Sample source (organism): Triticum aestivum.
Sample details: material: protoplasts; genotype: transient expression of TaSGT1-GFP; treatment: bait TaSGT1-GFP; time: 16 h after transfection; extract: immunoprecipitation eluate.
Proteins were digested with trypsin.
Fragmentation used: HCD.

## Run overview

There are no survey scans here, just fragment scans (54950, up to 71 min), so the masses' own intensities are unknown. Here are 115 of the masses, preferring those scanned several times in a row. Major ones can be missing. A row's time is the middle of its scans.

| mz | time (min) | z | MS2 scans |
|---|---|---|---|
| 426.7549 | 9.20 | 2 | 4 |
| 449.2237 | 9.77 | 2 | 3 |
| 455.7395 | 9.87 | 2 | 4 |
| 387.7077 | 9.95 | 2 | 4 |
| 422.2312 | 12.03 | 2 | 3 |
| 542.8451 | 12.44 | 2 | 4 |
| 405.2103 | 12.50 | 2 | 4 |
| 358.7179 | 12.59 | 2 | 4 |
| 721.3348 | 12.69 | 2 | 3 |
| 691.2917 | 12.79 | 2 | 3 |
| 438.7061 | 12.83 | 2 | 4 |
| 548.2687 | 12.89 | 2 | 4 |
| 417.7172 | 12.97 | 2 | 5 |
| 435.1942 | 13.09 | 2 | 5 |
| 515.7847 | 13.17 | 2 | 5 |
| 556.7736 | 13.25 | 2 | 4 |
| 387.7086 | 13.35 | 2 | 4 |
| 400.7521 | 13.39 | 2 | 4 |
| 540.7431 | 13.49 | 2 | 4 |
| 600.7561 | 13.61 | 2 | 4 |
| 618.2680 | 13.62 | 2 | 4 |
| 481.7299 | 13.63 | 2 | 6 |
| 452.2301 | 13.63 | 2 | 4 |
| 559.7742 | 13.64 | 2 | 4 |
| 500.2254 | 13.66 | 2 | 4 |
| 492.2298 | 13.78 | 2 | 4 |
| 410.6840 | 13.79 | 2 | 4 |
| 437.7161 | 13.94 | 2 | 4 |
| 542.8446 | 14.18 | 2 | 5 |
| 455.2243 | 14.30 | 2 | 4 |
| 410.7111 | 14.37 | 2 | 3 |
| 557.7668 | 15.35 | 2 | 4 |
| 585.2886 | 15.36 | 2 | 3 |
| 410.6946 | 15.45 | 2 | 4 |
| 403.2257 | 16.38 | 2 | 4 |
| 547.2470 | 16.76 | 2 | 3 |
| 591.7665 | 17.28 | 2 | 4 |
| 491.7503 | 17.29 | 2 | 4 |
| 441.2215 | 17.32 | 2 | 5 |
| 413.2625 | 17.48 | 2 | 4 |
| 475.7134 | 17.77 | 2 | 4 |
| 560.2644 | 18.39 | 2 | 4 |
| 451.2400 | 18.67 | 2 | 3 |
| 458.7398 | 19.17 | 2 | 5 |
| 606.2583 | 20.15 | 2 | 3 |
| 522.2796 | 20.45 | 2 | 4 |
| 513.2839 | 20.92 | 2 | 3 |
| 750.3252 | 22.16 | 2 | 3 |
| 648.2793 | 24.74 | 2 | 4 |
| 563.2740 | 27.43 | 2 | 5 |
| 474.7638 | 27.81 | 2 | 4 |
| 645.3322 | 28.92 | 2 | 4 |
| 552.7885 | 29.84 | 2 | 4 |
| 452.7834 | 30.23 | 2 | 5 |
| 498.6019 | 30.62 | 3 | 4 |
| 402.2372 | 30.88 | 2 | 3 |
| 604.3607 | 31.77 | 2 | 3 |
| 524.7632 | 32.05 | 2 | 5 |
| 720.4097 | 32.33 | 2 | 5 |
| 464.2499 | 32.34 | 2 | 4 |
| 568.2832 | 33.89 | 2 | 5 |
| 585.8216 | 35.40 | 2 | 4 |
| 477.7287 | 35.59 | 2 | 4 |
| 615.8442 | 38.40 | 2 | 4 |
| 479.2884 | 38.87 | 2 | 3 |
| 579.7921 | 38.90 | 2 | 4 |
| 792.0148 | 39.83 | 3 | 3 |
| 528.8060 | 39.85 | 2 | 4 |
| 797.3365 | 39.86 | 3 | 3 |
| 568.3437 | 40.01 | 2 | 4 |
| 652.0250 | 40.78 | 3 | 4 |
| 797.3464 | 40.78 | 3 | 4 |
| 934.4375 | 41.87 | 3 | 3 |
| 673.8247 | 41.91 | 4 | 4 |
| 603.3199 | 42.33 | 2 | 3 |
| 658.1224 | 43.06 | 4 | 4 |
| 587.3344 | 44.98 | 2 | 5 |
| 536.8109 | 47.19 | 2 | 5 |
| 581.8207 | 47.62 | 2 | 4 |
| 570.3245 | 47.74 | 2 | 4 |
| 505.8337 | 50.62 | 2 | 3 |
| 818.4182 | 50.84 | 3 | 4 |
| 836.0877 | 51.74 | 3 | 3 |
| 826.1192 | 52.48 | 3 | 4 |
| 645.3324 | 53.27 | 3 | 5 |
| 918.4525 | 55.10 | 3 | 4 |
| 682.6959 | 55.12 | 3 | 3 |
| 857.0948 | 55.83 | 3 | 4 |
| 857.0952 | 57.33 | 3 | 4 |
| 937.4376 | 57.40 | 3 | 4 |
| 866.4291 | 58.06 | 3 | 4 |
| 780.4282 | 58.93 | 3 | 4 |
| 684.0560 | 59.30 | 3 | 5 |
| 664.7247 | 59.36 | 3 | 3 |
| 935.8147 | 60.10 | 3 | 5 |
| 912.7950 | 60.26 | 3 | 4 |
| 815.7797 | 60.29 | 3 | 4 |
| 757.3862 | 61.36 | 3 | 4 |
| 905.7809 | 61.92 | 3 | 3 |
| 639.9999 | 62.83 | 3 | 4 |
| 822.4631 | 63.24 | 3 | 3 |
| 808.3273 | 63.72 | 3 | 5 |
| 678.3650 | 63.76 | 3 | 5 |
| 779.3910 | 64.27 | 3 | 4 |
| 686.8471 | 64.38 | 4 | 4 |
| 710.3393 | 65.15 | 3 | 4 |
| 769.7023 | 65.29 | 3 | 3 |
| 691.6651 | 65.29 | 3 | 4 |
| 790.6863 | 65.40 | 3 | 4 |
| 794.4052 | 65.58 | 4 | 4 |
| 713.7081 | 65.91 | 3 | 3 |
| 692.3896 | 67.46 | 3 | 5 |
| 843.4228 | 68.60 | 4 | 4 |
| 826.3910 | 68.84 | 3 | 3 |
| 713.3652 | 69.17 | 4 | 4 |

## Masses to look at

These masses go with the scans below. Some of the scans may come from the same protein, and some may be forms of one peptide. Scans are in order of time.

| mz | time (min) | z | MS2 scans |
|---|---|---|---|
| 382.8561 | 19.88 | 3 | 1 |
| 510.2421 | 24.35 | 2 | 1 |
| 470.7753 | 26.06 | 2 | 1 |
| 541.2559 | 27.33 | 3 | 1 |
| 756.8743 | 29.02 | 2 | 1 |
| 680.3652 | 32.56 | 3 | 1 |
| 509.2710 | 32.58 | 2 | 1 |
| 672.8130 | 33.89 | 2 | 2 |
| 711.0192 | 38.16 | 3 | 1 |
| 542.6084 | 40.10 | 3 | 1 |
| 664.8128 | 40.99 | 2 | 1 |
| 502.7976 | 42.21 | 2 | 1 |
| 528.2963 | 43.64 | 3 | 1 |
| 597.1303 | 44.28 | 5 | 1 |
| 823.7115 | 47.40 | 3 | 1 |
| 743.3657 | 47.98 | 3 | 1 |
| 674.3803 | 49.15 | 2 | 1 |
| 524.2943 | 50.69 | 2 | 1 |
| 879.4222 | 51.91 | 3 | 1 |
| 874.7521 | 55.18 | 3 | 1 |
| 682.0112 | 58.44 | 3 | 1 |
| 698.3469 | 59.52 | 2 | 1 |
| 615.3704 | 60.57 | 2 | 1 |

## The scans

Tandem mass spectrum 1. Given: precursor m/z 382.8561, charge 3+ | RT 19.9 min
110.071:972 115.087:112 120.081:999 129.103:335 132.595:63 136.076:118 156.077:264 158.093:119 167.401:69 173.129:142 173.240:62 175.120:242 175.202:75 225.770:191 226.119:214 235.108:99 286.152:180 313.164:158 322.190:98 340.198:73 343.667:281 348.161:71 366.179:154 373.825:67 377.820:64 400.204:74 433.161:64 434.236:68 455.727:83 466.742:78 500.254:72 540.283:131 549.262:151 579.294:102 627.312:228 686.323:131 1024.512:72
Annotated peaks: 175.120: y_1, 434.236: y_4, 549.262: y_5, 686.323: y_6, 343.667: y_6++, 400.204: y_7++, 500.254: y_9++, 348.161: b_3, 158.093: y_1-NH3, 455.727: y_8-H2O++, 366.179: internal LHD, 110.071: imm. H, 120.081: imm. F
Proposed peptide: FAELHDTSAR (very high)

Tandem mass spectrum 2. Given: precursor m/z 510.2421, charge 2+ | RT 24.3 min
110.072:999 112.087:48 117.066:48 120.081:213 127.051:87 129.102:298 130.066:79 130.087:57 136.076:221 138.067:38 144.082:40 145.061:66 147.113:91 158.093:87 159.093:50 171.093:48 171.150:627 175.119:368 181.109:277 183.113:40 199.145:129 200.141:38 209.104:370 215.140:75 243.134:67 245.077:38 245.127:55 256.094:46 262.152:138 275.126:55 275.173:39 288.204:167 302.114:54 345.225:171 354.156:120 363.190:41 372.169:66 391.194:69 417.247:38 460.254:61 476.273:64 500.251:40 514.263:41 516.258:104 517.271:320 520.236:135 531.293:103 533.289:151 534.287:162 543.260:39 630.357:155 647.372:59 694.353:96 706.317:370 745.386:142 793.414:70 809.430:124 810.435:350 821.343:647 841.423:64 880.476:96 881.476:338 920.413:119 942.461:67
Annotated peaks: 175.119: y_1, 262.152: y_2, 391.194: y_3, 520.236: y_4, 706.317: y_5, 821.343: y_6, 920.413: y_7, 199.145: b_2, 500.251: b_4, 158.093: y_1-NH3, 245.127: y_2-NH3, 171.150: a_2, 112.087: imm. R-NH3, 159.093: imm. W
Proposed peptide: VVDWEESR (very high)

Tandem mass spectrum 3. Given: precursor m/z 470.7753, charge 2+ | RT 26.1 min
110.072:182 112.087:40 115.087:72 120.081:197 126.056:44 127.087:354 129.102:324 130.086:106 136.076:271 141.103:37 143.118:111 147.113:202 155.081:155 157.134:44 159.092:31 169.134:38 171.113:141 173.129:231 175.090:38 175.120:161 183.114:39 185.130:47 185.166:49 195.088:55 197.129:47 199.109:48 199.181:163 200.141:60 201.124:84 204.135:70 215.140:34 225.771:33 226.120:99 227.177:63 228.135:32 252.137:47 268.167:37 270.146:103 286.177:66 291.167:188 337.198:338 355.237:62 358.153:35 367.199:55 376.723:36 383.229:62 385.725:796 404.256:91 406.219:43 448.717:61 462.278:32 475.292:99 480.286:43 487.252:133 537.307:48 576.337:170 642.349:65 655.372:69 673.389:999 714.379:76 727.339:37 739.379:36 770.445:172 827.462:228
Annotated peaks: 147.113: y_1, 204.135: y_2, 291.167: y_3, 404.256: y_4, 475.292: y_5, 576.337: y_6, 673.389: y_7, 337.198: y_7++, 770.445: y_8, 385.725: y_8++, 827.462: y_9, 171.113: b_2, 268.167: b_3, 537.307: b_6, 129.102: y_1-H2O, 130.086: y_1-NH3, 655.372: y_7-H2O, 376.723: y_8-H2O++, 143.118: a_2, 127.087: internal GP-CO, 155.081: internal GP, 157.134: internal AI-CO, 173.129: internal IS-CO, 183.114: internal IS-H2O, 185.130: internal AI, 199.109: internal PT, 201.124: internal IS, 252.137: internal GPP, 270.146: internal PTA, 286.177: internal TAI, 367.199: internal PPTA, 383.229: internal PTAI, 480.286: internal PPTAI
Proposed peptide: LGPPTAISGK (very high)

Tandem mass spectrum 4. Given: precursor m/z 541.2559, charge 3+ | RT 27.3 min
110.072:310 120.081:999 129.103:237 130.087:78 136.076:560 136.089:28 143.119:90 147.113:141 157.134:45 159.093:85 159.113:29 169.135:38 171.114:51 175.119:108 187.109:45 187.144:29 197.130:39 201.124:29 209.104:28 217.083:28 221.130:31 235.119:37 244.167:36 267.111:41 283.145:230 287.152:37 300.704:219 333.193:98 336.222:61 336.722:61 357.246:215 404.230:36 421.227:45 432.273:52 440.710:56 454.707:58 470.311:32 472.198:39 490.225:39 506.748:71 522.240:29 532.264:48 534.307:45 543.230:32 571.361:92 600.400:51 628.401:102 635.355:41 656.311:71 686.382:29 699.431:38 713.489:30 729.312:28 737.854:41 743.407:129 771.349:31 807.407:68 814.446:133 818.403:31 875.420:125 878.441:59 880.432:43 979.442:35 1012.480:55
Annotated peaks: 147.113: y_1, 333.193: y_2, 404.230: y_3, 818.403: y_7, 875.420: y_8, 1012.480: y_9, 506.748: y_9++, 656.311: y_12++, 737.854: y_13++, 129.103: y_1-H2O, 130.087: y_1-NH3, 283.145: a_2, 143.119: internal GI-CO, 171.114: internal GI, 209.104: internal HA, 267.111: internal EH, 110.072: imm. H, 120.081: imm. F, 136.076: imm. Y, 159.093: imm. W
Proposed peptide: FYGIEHGGGYHAWK (very high)
Another precursor seems to contribute: FRKPVIAGDTLVM[Oxidation]R (3+), giving 175.119: y_1, 421.227: y_3, 432.273: b_3, 534.307: y_4, 635.355: y_5, 807.407: y_7, 878.441: y_8

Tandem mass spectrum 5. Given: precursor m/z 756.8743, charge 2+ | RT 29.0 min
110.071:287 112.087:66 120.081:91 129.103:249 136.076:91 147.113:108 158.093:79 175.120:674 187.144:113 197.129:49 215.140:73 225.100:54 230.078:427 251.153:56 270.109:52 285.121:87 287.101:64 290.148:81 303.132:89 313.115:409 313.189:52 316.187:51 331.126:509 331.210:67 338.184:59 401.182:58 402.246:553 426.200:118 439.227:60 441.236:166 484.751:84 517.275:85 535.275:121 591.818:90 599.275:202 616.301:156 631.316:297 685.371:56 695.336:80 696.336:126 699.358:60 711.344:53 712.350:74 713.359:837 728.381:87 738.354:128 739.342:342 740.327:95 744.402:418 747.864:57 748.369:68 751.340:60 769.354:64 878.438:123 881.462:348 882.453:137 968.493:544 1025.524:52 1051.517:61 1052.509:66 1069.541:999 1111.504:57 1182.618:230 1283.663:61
Annotated peaks: 175.120: y_1, 331.210: y_3, 402.246: y_4, 517.275: y_5, 631.316: y_6, 744.402: y_7, 881.462: y_8, 441.236: y_8++, 968.493: y_9, 484.751: y_9++, 1069.541: y_10, 535.275: y_10++, 1182.618: y_11, 591.818: y_11++, 1283.663: y_12, 699.358: y_13++, 230.078: b_2, 331.126: b_3, 769.354: b_7, 1111.504: b_10, 158.093: y_1-NH3, 1052.509: y_10-NH3, 313.115: b_3-H2O, 426.200: b_4-H2O, 751.340: b_7-H2O, 303.132: a_3, 747.864: p-H2O++, 748.369: p-NH3++, 187.144: internal TI-CO, 197.129: internal TI-H2O, 215.140: internal TI, 225.100: internal SH, 251.153: internal HL, 316.187: internal TIT, 338.184: internal SHL, 110.071: imm. H, 112.087: imm. R-NH3
Proposed peptide: DNTITSHLNDAGVR (very high)

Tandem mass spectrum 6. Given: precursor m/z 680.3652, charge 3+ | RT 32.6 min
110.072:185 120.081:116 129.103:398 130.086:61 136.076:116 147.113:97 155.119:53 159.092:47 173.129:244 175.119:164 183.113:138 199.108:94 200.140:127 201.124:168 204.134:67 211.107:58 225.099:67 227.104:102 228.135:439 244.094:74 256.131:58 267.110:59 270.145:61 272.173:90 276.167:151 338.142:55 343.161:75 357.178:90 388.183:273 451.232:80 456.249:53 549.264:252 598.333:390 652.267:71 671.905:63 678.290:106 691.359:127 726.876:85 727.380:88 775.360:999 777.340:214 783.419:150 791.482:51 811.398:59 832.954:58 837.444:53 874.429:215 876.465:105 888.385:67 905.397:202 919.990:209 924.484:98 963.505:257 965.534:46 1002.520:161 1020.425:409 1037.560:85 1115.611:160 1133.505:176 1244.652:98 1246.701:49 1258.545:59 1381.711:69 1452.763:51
Annotated peaks: 175.119: y_1, 276.167: y_2, 549.264: y_5, 775.360: y_7, 388.183: y_7++, 874.429: y_8, 1002.520: y_9, 1115.611: y_10, 1244.652: y_11, 1381.711: y_12, 691.359: y_12++, 726.876: y_13++, 783.419: y_14++, 832.954: y_15++, 876.465: y_16++, 919.990: y_17++, 963.505: y_18++, 201.124: b_2, 924.484: b_9, 1037.560: b_10, 183.113: b_2-H2O, 270.145: b_3-H2O, 357.178: b_4-H2O, 456.249: b_5-H2O, 173.129: a_2, 199.108: internal PE-CO, 227.104: internal PE, 267.110: internal HE, 451.232: internal IAHE, 110.072: imm. H, 727.380: y_13++ 13C
Proposed peptide: LSSSVIAHELKVPESGETR (very high)

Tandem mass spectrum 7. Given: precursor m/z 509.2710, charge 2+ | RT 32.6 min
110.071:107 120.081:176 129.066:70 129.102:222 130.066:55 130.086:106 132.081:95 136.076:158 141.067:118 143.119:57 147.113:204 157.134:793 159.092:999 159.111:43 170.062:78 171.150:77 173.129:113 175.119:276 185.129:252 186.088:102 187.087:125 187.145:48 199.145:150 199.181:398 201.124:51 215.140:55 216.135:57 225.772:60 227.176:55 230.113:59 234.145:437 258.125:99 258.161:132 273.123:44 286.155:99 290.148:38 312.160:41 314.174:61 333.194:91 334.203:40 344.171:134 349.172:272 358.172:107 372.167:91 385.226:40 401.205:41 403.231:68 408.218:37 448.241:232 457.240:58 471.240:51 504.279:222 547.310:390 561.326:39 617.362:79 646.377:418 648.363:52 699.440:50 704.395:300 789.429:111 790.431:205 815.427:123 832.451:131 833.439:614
Annotated peaks: 147.113: y_1, 234.145: y_2, 349.172: y_3, 448.241: y_4, 547.310: y_5, 646.377: y_6, 832.451: y_7, 186.088: b_3, 372.167: b_4, 471.240: b_5, 129.102: y_1-H2O, 130.086: y_1-NH3, 216.135: y_2-H2O, 815.427: y_7-NH3, 408.218: y_7-NH3++, 344.171: a_4, 314.174: internal VVD, 385.226: internal WVV, 401.205: internal VVDS, 159.092: imm. W
Proposed peptide: GGAWVVVDSK (very high)

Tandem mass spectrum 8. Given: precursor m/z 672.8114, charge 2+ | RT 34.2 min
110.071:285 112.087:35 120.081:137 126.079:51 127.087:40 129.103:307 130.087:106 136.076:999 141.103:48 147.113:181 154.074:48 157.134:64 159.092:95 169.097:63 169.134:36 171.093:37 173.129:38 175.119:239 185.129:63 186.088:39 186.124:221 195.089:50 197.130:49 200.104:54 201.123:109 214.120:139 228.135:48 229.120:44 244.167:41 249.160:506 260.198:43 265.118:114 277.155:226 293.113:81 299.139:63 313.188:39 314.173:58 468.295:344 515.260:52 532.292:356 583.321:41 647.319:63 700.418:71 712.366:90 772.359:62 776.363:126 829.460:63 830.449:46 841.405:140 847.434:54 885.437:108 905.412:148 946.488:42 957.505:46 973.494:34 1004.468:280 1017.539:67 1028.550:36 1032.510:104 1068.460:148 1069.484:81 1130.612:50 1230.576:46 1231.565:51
Annotated peaks: 175.119: y_1, 532.292: y_4, 647.319: y_5, 776.363: y_6, 905.412: y_7, 1068.460: y_8, 277.155: b_2, 468.295: y_4-CH4SO, 583.321: y_5-CH4SO, 712.366: y_6-CH4SO, 841.405: y_7-CH4SO, 1004.468: y_8-CH4SO, 249.160: a_2, 112.087: imm. R-NH3, 136.076: imm. Y
Proposed peptide: LYYEEDPM[Oxidation]LR (very high)

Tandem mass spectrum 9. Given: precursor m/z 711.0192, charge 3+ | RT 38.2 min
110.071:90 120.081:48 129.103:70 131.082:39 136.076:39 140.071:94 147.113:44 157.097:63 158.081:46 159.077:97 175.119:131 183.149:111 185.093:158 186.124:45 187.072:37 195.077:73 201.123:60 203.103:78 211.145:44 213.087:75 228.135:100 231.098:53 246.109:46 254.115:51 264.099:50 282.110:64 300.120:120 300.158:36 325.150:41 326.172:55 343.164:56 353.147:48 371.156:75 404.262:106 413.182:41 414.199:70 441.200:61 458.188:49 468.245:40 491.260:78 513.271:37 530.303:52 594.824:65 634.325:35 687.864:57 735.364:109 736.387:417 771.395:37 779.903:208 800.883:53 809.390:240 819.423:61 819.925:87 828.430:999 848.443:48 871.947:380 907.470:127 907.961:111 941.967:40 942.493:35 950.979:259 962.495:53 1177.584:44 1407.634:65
Annotated peaks: 175.119: y_1, 530.303: y_10++, 594.824: y_11++, 687.864: y_12++, 736.387: y_13++, 779.903: y_14++, 828.430: y_15++, 871.947: y_16++, 907.470: y_17++, 950.979: y_18++, 634.325: y_18+++, 231.098: b_2, 771.395: y_14-NH3++, 819.423: y_15-H2O++, 819.925: y_15-NH3++, 941.967: y_18-H2O++, 213.087: b_2-H2O, 300.120: b_3-H2O, 371.156: b_4-H2O, 458.188: b_5-H2O, 203.103: a_2, 131.082: internal SA-CO, 157.097: internal SP-CO, 159.077: internal SA, 185.093: internal SP, 246.109: internal SAS, 343.164: internal SASP, 413.182: internal PWE
Proposed peptide: ETSASPSPWETAAAAETIRR (very high)

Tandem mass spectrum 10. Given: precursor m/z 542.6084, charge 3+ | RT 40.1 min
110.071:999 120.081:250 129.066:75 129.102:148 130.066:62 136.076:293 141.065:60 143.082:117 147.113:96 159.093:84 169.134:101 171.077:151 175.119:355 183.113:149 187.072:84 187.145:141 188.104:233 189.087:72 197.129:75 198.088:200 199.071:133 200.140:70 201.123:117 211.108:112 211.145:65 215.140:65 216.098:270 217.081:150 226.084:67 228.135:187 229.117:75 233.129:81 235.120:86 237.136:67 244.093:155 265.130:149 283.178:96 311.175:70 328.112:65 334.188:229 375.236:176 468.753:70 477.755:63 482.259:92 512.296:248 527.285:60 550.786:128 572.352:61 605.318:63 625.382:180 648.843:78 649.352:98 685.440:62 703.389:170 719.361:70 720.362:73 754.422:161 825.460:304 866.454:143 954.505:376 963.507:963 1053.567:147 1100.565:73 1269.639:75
Annotated peaks: 175.119: y_1, 375.236: y_3, 512.296: y_4, 625.382: y_5, 754.422: y_6, 825.460: y_7, 954.505: y_8, 477.755: y_8++, 1053.567: y_9, 527.285: y_9++, 1269.639: y_11, 228.135: b_2, 468.753: y_8-H2O++, 211.108: b_2-NH3, 200.140: a_2, 110.071: imm. H
Proposed peptide: INESEVEAEIHSLR (very high)

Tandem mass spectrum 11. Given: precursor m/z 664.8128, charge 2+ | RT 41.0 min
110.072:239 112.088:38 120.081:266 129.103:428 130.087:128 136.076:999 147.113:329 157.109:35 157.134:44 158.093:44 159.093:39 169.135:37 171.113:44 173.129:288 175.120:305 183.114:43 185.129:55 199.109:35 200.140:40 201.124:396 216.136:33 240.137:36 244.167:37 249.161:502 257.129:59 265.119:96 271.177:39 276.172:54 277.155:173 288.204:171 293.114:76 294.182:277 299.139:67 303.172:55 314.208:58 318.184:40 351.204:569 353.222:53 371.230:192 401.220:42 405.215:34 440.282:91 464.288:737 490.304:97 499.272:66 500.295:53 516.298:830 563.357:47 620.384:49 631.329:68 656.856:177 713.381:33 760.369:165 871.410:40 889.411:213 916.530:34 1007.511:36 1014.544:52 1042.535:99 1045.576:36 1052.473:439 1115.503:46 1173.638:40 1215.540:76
Relative to scan 8, the neutral mass is about 16.00 Da lighter. Shared peaks include scan 8's b_2 and y_1. Moved by the same mass: that scan's y_4 to 516.298, y_5 to 631.329, y_6 to 760.369, y_7 to 889.411, y_8 to 1052.473.
Annotated peaks: 175.120: y_1, 288.204: y_2, 516.298: y_4, 631.329: y_5, 760.369: y_6, 889.411: y_7, 1052.473: y_8, 1215.540: y_9, 277.155: b_2, 157.109: y_1-H2O, 158.093: y_1-NH3, 271.177: y_2-NH3, 499.272: y_4-NH3, 249.161: a_2, 265.119: internal YE-CO, 293.114: internal YE, 112.088: imm. R-NH3, 136.076: imm. Y
Proposed peptide: LYYEEDPMLR (very high)

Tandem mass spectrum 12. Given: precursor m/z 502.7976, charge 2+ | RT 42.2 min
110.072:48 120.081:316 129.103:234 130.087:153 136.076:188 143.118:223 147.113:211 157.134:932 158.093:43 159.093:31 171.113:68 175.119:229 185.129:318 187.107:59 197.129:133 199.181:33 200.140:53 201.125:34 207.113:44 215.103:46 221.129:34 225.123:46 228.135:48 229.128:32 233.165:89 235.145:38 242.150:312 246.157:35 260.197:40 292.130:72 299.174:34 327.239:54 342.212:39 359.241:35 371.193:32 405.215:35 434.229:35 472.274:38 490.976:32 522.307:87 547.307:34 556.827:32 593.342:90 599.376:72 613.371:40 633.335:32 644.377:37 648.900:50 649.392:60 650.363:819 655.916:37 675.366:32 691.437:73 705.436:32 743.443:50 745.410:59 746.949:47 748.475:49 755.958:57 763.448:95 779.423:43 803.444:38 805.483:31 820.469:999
Annotated peaks: 175.119: y_1, 246.157: y_2, 359.241: y_3, 522.307: y_4, 593.342: y_5, 650.363: y_6, 763.448: y_7, 820.469: y_8, 185.129: b_2, 242.150: b_3, 158.093: y_1-NH3, 229.128: y_2-NH3, 342.212: y_3-NH3, 633.335: y_6-NH3, 803.444: y_8-NH3, 157.134: a_2, 143.118: internal IG-CO, 171.113: internal IG, 228.135: internal GIG, 292.130: internal GAY, 299.174: internal GIGA, 405.215: internal IGAY, 136.076: imm. Y
Proposed peptide: AIGIGAYLAR (very high)

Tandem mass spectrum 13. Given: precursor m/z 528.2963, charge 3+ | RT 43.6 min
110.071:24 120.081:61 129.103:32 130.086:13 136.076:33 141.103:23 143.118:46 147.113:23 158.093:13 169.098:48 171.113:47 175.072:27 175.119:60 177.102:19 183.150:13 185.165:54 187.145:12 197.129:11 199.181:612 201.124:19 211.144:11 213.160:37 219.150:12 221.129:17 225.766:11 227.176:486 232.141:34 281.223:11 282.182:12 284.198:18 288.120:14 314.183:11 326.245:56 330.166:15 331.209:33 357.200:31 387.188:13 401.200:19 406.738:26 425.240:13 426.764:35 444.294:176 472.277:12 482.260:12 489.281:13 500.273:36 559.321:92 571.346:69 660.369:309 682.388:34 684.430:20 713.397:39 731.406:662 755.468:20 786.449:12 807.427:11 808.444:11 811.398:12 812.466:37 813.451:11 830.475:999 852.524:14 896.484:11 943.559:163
Annotated peaks: nothing assigned
Proposed peptide: none found

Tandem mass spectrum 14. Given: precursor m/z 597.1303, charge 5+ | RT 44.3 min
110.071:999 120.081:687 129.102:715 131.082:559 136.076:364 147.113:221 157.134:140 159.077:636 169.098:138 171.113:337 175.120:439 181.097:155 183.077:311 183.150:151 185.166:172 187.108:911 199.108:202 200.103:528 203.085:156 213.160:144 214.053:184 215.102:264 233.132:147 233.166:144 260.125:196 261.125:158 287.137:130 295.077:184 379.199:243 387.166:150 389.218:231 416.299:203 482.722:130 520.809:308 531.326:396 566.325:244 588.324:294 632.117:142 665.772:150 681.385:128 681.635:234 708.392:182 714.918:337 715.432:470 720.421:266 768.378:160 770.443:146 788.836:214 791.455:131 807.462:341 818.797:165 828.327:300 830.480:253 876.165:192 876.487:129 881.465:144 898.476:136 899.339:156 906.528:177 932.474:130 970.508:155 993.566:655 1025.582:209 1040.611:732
Annotated peaks: 175.120: y_1, 416.299: y_3, 531.326: y_4, 830.480: y_7, 1040.611: y_9, 520.809: y_9++, 714.918: y_12++, 159.077: b_2, 260.125: b_3, 770.443: y_13-H2O++, 131.082: a_2, 389.218: internal PYK, 110.071: imm. H, 136.076: imm. Y
Proposed peptide: SATPTAGPLHGIALHEPYKPLDAIDLKR (high)

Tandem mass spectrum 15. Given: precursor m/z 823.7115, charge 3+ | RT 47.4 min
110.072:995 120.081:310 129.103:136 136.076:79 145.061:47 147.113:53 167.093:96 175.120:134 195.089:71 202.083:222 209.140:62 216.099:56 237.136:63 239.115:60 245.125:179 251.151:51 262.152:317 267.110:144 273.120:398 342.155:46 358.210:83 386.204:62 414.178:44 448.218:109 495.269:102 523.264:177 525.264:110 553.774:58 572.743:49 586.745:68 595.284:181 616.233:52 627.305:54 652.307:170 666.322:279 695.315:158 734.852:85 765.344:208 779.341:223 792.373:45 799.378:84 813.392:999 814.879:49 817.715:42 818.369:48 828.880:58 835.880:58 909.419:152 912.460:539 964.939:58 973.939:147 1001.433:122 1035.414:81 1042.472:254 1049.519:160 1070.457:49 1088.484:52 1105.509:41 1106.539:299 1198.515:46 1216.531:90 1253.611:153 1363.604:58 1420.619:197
Annotated peaks: 175.120: y_1, 262.152: y_2, 448.218: y_4, 595.284: y_5, 666.322: y_6, 813.392: y_7, 912.460: y_8, 1049.519: y_9, 525.264: y_9++, 1106.539: y_10, 553.774: y_10++, 1253.611: y_11, 627.305: y_11++, 734.852: y_13++, 792.373: y_14++, 835.880: y_15++, 909.419: y_16++, 973.939: y_17++, 1042.472: y_18++, 145.061: b_2, 202.083: b_3, 273.120: b_4, 386.204: b_5, 523.264: b_6, 652.307: b_7, 799.378: b_8, 1001.433: b_10, 1216.531: b_12, 1363.604: b_13, 1420.619: b_14, 779.341: b_15++, 828.880: b_16++, 245.125: y_2-NH3, 216.099: y_4-NH3++, 964.939: y_17-H2O++, 1070.457: b_11-H2O, 1198.515: b_12-H2O, 358.210: a_5, 495.269: a_6, 817.715: p-H2O+++, 167.093: internal GH-CO, 195.089: internal GH, 209.140: internal HV-CO, 237.136: internal HV, 239.115: internal HE-CO, 251.151: internal IH, 267.110: internal HE, 342.155: internal FGH, 414.178: internal HEF, 110.072: imm. H, 120.081: imm. F
Proposed peptide: SGGAIHEFSDSQFGHVFAFGESR (very high)

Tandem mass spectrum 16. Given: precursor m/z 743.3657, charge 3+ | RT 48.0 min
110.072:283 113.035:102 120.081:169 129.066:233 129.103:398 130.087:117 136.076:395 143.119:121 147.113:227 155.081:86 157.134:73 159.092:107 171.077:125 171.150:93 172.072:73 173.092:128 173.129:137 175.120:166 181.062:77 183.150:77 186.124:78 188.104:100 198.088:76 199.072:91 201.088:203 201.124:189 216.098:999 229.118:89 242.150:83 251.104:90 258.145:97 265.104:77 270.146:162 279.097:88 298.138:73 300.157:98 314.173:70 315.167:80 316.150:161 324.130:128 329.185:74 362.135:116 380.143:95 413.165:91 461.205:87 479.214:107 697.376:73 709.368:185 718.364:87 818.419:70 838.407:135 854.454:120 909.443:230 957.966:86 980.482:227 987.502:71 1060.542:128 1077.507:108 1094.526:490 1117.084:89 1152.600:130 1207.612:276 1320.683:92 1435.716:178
Annotated peaks: 147.113: y_1, 709.368: y_5, 838.407: y_6, 909.443: y_7, 980.482: y_8, 1094.526: y_9, 1207.612: y_10, 1320.683: y_11, 1435.716: y_12, 718.364: y_12++, 818.419: y_14++, 216.098: b_2, 315.167: b_3, 129.103: y_1-H2O, 130.087: y_1-NH3, 1077.507: y_9-NH3, 198.088: b_2-H2O, 199.072: b_2-NH3, 298.138: b_3-NH3, 413.165: b_4-NH3, 188.104: a_2, 173.092: internal AE-CO, 173.129: internal TV-CO, 201.088: internal AE, 201.124: internal TV, 229.118: internal DL, 251.104: internal DY-CO, 279.097: internal DY, 316.150: internal TVD, 362.135: internal DYT-H2O, 380.143: internal DYT, 479.214: internal VDYT, 136.076: imm. Y
Proposed peptide: TNVDYTVDLLNAAEYRENK (very high)

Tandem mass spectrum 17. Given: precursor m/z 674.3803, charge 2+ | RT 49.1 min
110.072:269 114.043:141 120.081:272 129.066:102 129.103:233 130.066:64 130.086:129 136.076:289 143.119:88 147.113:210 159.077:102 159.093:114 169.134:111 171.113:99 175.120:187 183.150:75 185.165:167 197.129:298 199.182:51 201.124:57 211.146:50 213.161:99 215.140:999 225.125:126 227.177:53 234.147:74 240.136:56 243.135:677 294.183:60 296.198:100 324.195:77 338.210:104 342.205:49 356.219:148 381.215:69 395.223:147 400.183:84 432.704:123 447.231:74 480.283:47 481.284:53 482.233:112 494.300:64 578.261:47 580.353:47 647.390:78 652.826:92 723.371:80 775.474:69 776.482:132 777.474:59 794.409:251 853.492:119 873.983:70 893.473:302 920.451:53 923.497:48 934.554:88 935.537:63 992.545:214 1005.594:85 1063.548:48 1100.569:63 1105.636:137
Annotated peaks: 147.113: y_1, 294.183: y_2, 494.300: y_4, 723.371: y_6, 794.409: y_7, 893.473: y_8, 992.545: y_9, 1105.636: y_10, 243.135: b_2, 356.219: b_3, 129.103: y_1-H2O, 130.086: y_1-NH3, 225.125: b_2-H2O, 338.210: b_3-H2O, 215.140: a_2, 143.119: internal VA-CO, 171.113: internal VA, 185.165: internal IV-CO, 199.182: internal II-CO, 201.124: internal VT, 213.161: internal IV, 227.177: internal II, 400.183: internal VAND, 120.081: imm. F
Proposed peptide: EIIVVANDVTFK (very high)
Another precursor seems to contribute: EIVASAPVVVFSK (2+), giving 234.147: y_2, 342.205: b_3, 381.215: y_3, 480.283: y_4, 775.474: y_7

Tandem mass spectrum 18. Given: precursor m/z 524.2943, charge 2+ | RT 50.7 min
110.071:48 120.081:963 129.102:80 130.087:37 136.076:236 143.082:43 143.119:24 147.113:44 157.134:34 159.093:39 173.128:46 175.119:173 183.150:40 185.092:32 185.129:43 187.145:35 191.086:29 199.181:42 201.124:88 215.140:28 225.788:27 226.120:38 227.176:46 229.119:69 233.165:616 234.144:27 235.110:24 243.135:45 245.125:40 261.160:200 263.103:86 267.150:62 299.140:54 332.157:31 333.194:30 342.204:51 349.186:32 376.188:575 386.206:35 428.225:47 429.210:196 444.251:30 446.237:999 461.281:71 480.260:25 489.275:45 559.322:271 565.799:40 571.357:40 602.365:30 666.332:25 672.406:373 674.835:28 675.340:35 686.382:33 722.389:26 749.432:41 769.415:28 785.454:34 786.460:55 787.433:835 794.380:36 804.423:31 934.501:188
Annotated peaks: 175.119: y_1, 349.186: y_3, 446.237: y_4, 559.322: y_5, 672.406: y_6, 787.433: y_7, 934.501: y_8, 261.160: b_2, 376.188: b_3, 489.275: b_4, 245.125: y_2-NH3, 332.157: y_3-NH3, 428.225: y_4-H2O, 429.210: y_4-NH3, 769.415: y_7-H2O, 233.165: a_2, 461.281: a_4, 185.092: internal PS, 199.181: internal LI-CO, 201.124: internal DL-CO, 227.176: internal LI, 229.119: internal DL, 235.110: internal FD-CO, 263.103: internal FD, 342.204: internal DLI, 120.081: imm. F
Proposed peptide: LFDLIPSSR (very high)

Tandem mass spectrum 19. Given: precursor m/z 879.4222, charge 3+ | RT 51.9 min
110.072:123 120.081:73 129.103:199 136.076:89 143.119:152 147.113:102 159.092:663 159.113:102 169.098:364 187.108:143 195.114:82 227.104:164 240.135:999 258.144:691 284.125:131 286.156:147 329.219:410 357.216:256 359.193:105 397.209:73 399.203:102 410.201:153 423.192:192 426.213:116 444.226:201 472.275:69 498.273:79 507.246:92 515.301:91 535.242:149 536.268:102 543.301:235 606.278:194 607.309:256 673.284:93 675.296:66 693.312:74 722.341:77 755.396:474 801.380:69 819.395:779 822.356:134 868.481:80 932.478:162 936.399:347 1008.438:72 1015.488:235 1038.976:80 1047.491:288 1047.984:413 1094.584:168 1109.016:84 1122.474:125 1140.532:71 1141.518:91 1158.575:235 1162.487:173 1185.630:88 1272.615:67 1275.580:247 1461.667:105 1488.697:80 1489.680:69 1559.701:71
Annotated peaks: 147.113: y_1, 423.192: y_3, 536.268: y_4, 607.309: y_5, 722.341: y_6, 819.395: y_7, 410.201: y_7++, 932.478: y_8, 1158.575: y_10, 1272.615: y_11, 1488.697: y_13, 1559.701: y_14, 1047.491: y_19++, 1140.532: y_20++, 187.108: b_2, 258.144: b_3, 357.216: b_4, 543.301: b_5, 1015.488: b_19++, 129.103: y_1-H2O, 359.193: y_3-CH4SO, 472.275: y_4-CH4SO, 755.396: y_7-CH4SO, 801.380: y_7-H2O, 868.481: y_8-CH4SO, 1038.976: y_19-NH3++, 169.098: b_2-H2O, 240.135: b_3-H2O, 1461.667: b_14-NH3, 159.113: a_2, 329.219: a_4, 515.301: a_5, 227.104: internal PE, 284.125: internal PDA, 286.156: internal VW, 397.209: internal LPDA, 444.226: internal SAVW, 535.242: internal PGWGH, 606.278: internal PGWGHA, 673.284: internal PDALM[Oxidation]E, 110.072: imm. H, 159.092: imm. W, 1047.984: y_19++ 13C
Proposed peptide: VSAVWPGWGHASENPELPDALM[Oxidation]EK (very high)

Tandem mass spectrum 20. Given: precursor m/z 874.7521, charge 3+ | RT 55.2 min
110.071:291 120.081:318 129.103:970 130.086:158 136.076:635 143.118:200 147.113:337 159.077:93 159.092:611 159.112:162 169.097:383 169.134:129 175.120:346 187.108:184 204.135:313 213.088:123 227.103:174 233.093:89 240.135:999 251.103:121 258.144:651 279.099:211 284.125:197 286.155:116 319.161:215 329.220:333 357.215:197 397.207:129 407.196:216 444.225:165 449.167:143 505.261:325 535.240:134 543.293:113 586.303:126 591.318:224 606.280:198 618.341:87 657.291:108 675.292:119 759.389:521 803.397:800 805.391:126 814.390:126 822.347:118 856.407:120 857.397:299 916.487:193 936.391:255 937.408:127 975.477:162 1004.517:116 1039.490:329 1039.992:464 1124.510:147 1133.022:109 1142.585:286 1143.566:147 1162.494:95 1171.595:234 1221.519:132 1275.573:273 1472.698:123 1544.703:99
Annotated peaks: 147.113: y_1, 407.196: y_3, 591.318: y_5, 803.397: y_7, 916.487: y_8, 1142.585: y_10, 1544.703: y_14, 1039.992: y_19++, 1133.022: y_20++, 187.108: b_2, 258.144: b_3, 357.215: b_4, 543.293: b_5, 129.103: y_1-H2O, 130.086: y_1-NH3, 1124.510: y_20-NH3++, 169.097: b_2-H2O, 240.135: b_3-H2O, 159.112: a_2, 329.220: a_4, 159.077: internal SA, 213.088: internal N[Deamidated]P, 227.103: internal PE, 284.125: internal PDA, 286.155: internal VW, 397.207: internal LPDA, 444.225: internal SAVW, 535.240: internal PGWGH, 606.280: internal PGWGHA, 657.291: internal PDALME, 110.071: imm. H, 159.092: imm. W
Proposed peptide: VSAVWPGWGHASEN[Deamidated]PELPDALMEK via the M+1 peak (moderate) or VSAVWPGWGHASENPELPDALMEK via the M+2 peak (very low)
The extra dalton could be deamidation or an isotope peak.

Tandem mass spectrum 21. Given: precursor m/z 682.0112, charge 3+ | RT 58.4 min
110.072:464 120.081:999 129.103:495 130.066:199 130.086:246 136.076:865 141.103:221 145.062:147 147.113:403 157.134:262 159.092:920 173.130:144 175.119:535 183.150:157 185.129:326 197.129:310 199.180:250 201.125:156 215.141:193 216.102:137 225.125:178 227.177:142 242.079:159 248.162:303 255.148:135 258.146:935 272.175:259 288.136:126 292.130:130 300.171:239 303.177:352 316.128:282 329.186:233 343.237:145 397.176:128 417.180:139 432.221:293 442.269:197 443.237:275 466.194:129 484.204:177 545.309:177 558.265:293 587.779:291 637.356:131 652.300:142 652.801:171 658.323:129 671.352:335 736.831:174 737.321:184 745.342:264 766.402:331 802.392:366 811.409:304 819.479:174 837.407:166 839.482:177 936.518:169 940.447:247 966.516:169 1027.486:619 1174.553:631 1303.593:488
Annotated peaks: 175.119: y_1, 303.177: y_2, 432.221: y_3, 545.309: y_4, 811.409: y_6, 940.447: y_7, 1027.486: y_8, 1174.553: y_9, 587.779: y_9++, 1303.593: y_10, 652.300: y_10++, 745.342: y_11++, 837.407: y_13++, 145.062: b_2, 258.146: b_3, 442.269: b_5, 736.831: y_11-NH3++, 157.134: internal IA-CO, 185.129: internal IA, 199.180: internal LI-CO, 227.177: internal LI, 272.175: internal LW-CO, 288.136: internal WE-CO, 300.171: internal LW, 316.128: internal WE, 110.072: imm. H, 120.081: imm. F, 159.092: imm. W, 652.801: y_10++ 13C
Proposed peptide: SGLIALWEFSEEHIEQR (very high)

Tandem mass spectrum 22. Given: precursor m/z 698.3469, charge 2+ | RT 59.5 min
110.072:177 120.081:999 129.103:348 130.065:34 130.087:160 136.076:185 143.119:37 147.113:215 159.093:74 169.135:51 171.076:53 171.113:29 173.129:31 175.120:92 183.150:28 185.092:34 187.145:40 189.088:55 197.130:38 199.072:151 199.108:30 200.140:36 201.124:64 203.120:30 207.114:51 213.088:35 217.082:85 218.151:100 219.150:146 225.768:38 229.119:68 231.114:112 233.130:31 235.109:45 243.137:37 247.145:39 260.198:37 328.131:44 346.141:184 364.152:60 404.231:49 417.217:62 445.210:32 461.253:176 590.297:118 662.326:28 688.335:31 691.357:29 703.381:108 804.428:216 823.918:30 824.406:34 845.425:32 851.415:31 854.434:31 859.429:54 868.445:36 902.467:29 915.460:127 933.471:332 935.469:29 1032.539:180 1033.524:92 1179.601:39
Annotated peaks: 147.113: y_1, 218.151: y_2, 404.231: y_3, 461.253: y_4, 590.297: y_5, 703.381: y_6, 804.428: y_7, 933.471: y_8, 1032.539: y_9, 1179.601: y_10, 217.082: b_2, 364.152: b_3, 129.103: y_1-H2O, 130.087: y_1-NH3, 200.140: y_2-H2O, 201.124: y_2-NH3, 915.460: y_8-H2O, 199.072: b_2-H2O, 346.141: b_3-H2O, 445.210: b_4-H2O, 189.088: a_2, 207.114: internal SF-CO, 219.150: internal FV-CO, 229.119: internal VE, 235.109: internal SF, 247.145: internal FV, 120.081: imm. F, 159.093: imm. W
Proposed peptide: ESFVETLEGWAK (high)

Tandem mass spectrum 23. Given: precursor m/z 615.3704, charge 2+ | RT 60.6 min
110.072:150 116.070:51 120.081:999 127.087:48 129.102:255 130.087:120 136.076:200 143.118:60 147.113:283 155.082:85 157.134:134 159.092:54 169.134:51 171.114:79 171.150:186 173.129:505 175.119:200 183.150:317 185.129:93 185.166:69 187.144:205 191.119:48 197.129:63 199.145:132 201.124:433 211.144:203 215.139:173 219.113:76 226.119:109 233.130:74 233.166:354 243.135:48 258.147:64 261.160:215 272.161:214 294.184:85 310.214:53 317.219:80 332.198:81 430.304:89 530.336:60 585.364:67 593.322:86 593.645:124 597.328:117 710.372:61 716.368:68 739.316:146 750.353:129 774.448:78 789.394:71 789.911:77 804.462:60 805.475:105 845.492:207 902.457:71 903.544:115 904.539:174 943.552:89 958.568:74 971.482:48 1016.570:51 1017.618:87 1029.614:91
Annotated peaks: 147.113: y_1, 317.219: y_3, 430.304: y_4, 774.448: y_7, 845.492: y_8, 958.568: y_9, 1029.614: y_10, 201.124: b_2, 272.161: b_3, 129.102: y_1-H2O, 130.087: y_1-NH3, 173.129: a_2
Proposed peptide: SLAIANMVLGLK (very high)

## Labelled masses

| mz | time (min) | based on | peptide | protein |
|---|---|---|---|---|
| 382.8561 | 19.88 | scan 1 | FAELHDTSAR | Uncharacterized protein (A0A077RZ86) |
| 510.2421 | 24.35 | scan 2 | VVDWEESR | Uncharacterized protein (A0A077RZ86) |
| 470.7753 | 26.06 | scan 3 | LGPPTAISGK | Uncharacterized protein (A0A077RZ86) |
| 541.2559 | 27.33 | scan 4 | FYGIEHGGGYHAWK | Uncharacterized protein (A0A077RZ86) |
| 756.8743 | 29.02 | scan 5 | DNTITSHLNDAGVR | Uncharacterized protein (A0A077RZ86) |
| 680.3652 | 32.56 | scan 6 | LSSSVIAHELKVPESGETR | Uncharacterized protein (A0A077RZ86) |
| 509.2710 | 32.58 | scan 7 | GGAWVVVDSK | Uncharacterized protein (A0A077RZ86) |
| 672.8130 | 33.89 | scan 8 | LYYEEDPM[Oxidation]LR | Uncharacterized protein (A0A077RZ86) |
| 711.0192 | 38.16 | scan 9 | ETSASPSPWETAAAAETIRR | Uncharacterized protein (A0A077RZ86) |
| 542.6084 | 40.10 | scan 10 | INESEVEAEIHSLR | Uncharacterized protein (A0A077RZ86) |
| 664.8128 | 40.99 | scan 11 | LYYEEDPMLR | Uncharacterized protein (A0A077RZ86) |
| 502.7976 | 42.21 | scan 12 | AIGIGAYLAR | Uncharacterized protein (A0A077RZ86) |
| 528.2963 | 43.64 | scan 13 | unknown | - |
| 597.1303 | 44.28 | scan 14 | SATPTAGPLHGIALHEPYKPLDAIDLKR | Uncharacterized protein (A0A077RZ86) |
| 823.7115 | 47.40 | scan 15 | SGGAIHEFSDSQFGHVFAFGESR | Uncharacterized protein (A0A077RZ86) |
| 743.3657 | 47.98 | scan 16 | TNVDYTVDLLNAAEYRENK | Uncharacterized protein (A0A077RZ86) |
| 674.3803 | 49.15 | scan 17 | EIIVVANDVTFK | Uncharacterized protein (A0A077RZ86) |
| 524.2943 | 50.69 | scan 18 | LFDLIPSSR | Uncharacterized protein (A0A077RZ86) |
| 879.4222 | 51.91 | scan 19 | VSAVWPGWGHASENPELPDALM[Oxidation]EK | Uncharacterized protein (A0A077RZ86) |
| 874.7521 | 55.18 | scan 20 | VSAVWPGWGHASEN[Deamidated]PELPDALMEK via the M+1 peak (uncertain) | Uncharacterized protein (A0A077RZ86) |
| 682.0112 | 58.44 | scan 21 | SGLIALWEFSEEHIEQR | Uncharacterized protein (A0A077RZ86) |
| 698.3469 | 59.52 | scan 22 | ESFVETLEGWAK | Uncharacterized protein (A0A077RZ86) |
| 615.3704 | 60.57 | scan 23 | SLAIANMVLGLK | Uncharacterized protein (A0A077RZ86) |

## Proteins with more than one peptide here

- Scans 1, 2, 3, 4, 5, 6, 7, 8, 9, 10, 11, 12, 14, 15, 16, 17, 18, 19, 20, 21, 22 and 23: 20 peptides of Uncharacterized protein (TRAES_3BF279900030CFD_c1, A0A077RZ86). These scans cover residues 114-137, 386-399, 493-527, 537-555, 645-658, 787-796, 1119-1135, 1238-1251, 1277-1286, 1410-1418, 1505-1532, 1625-1636, 1710-1728, 1773-1782, 1905-1916, 2037-2046, 2101-2120, 2140-2149 and 2159-2166 of its 2905 residues.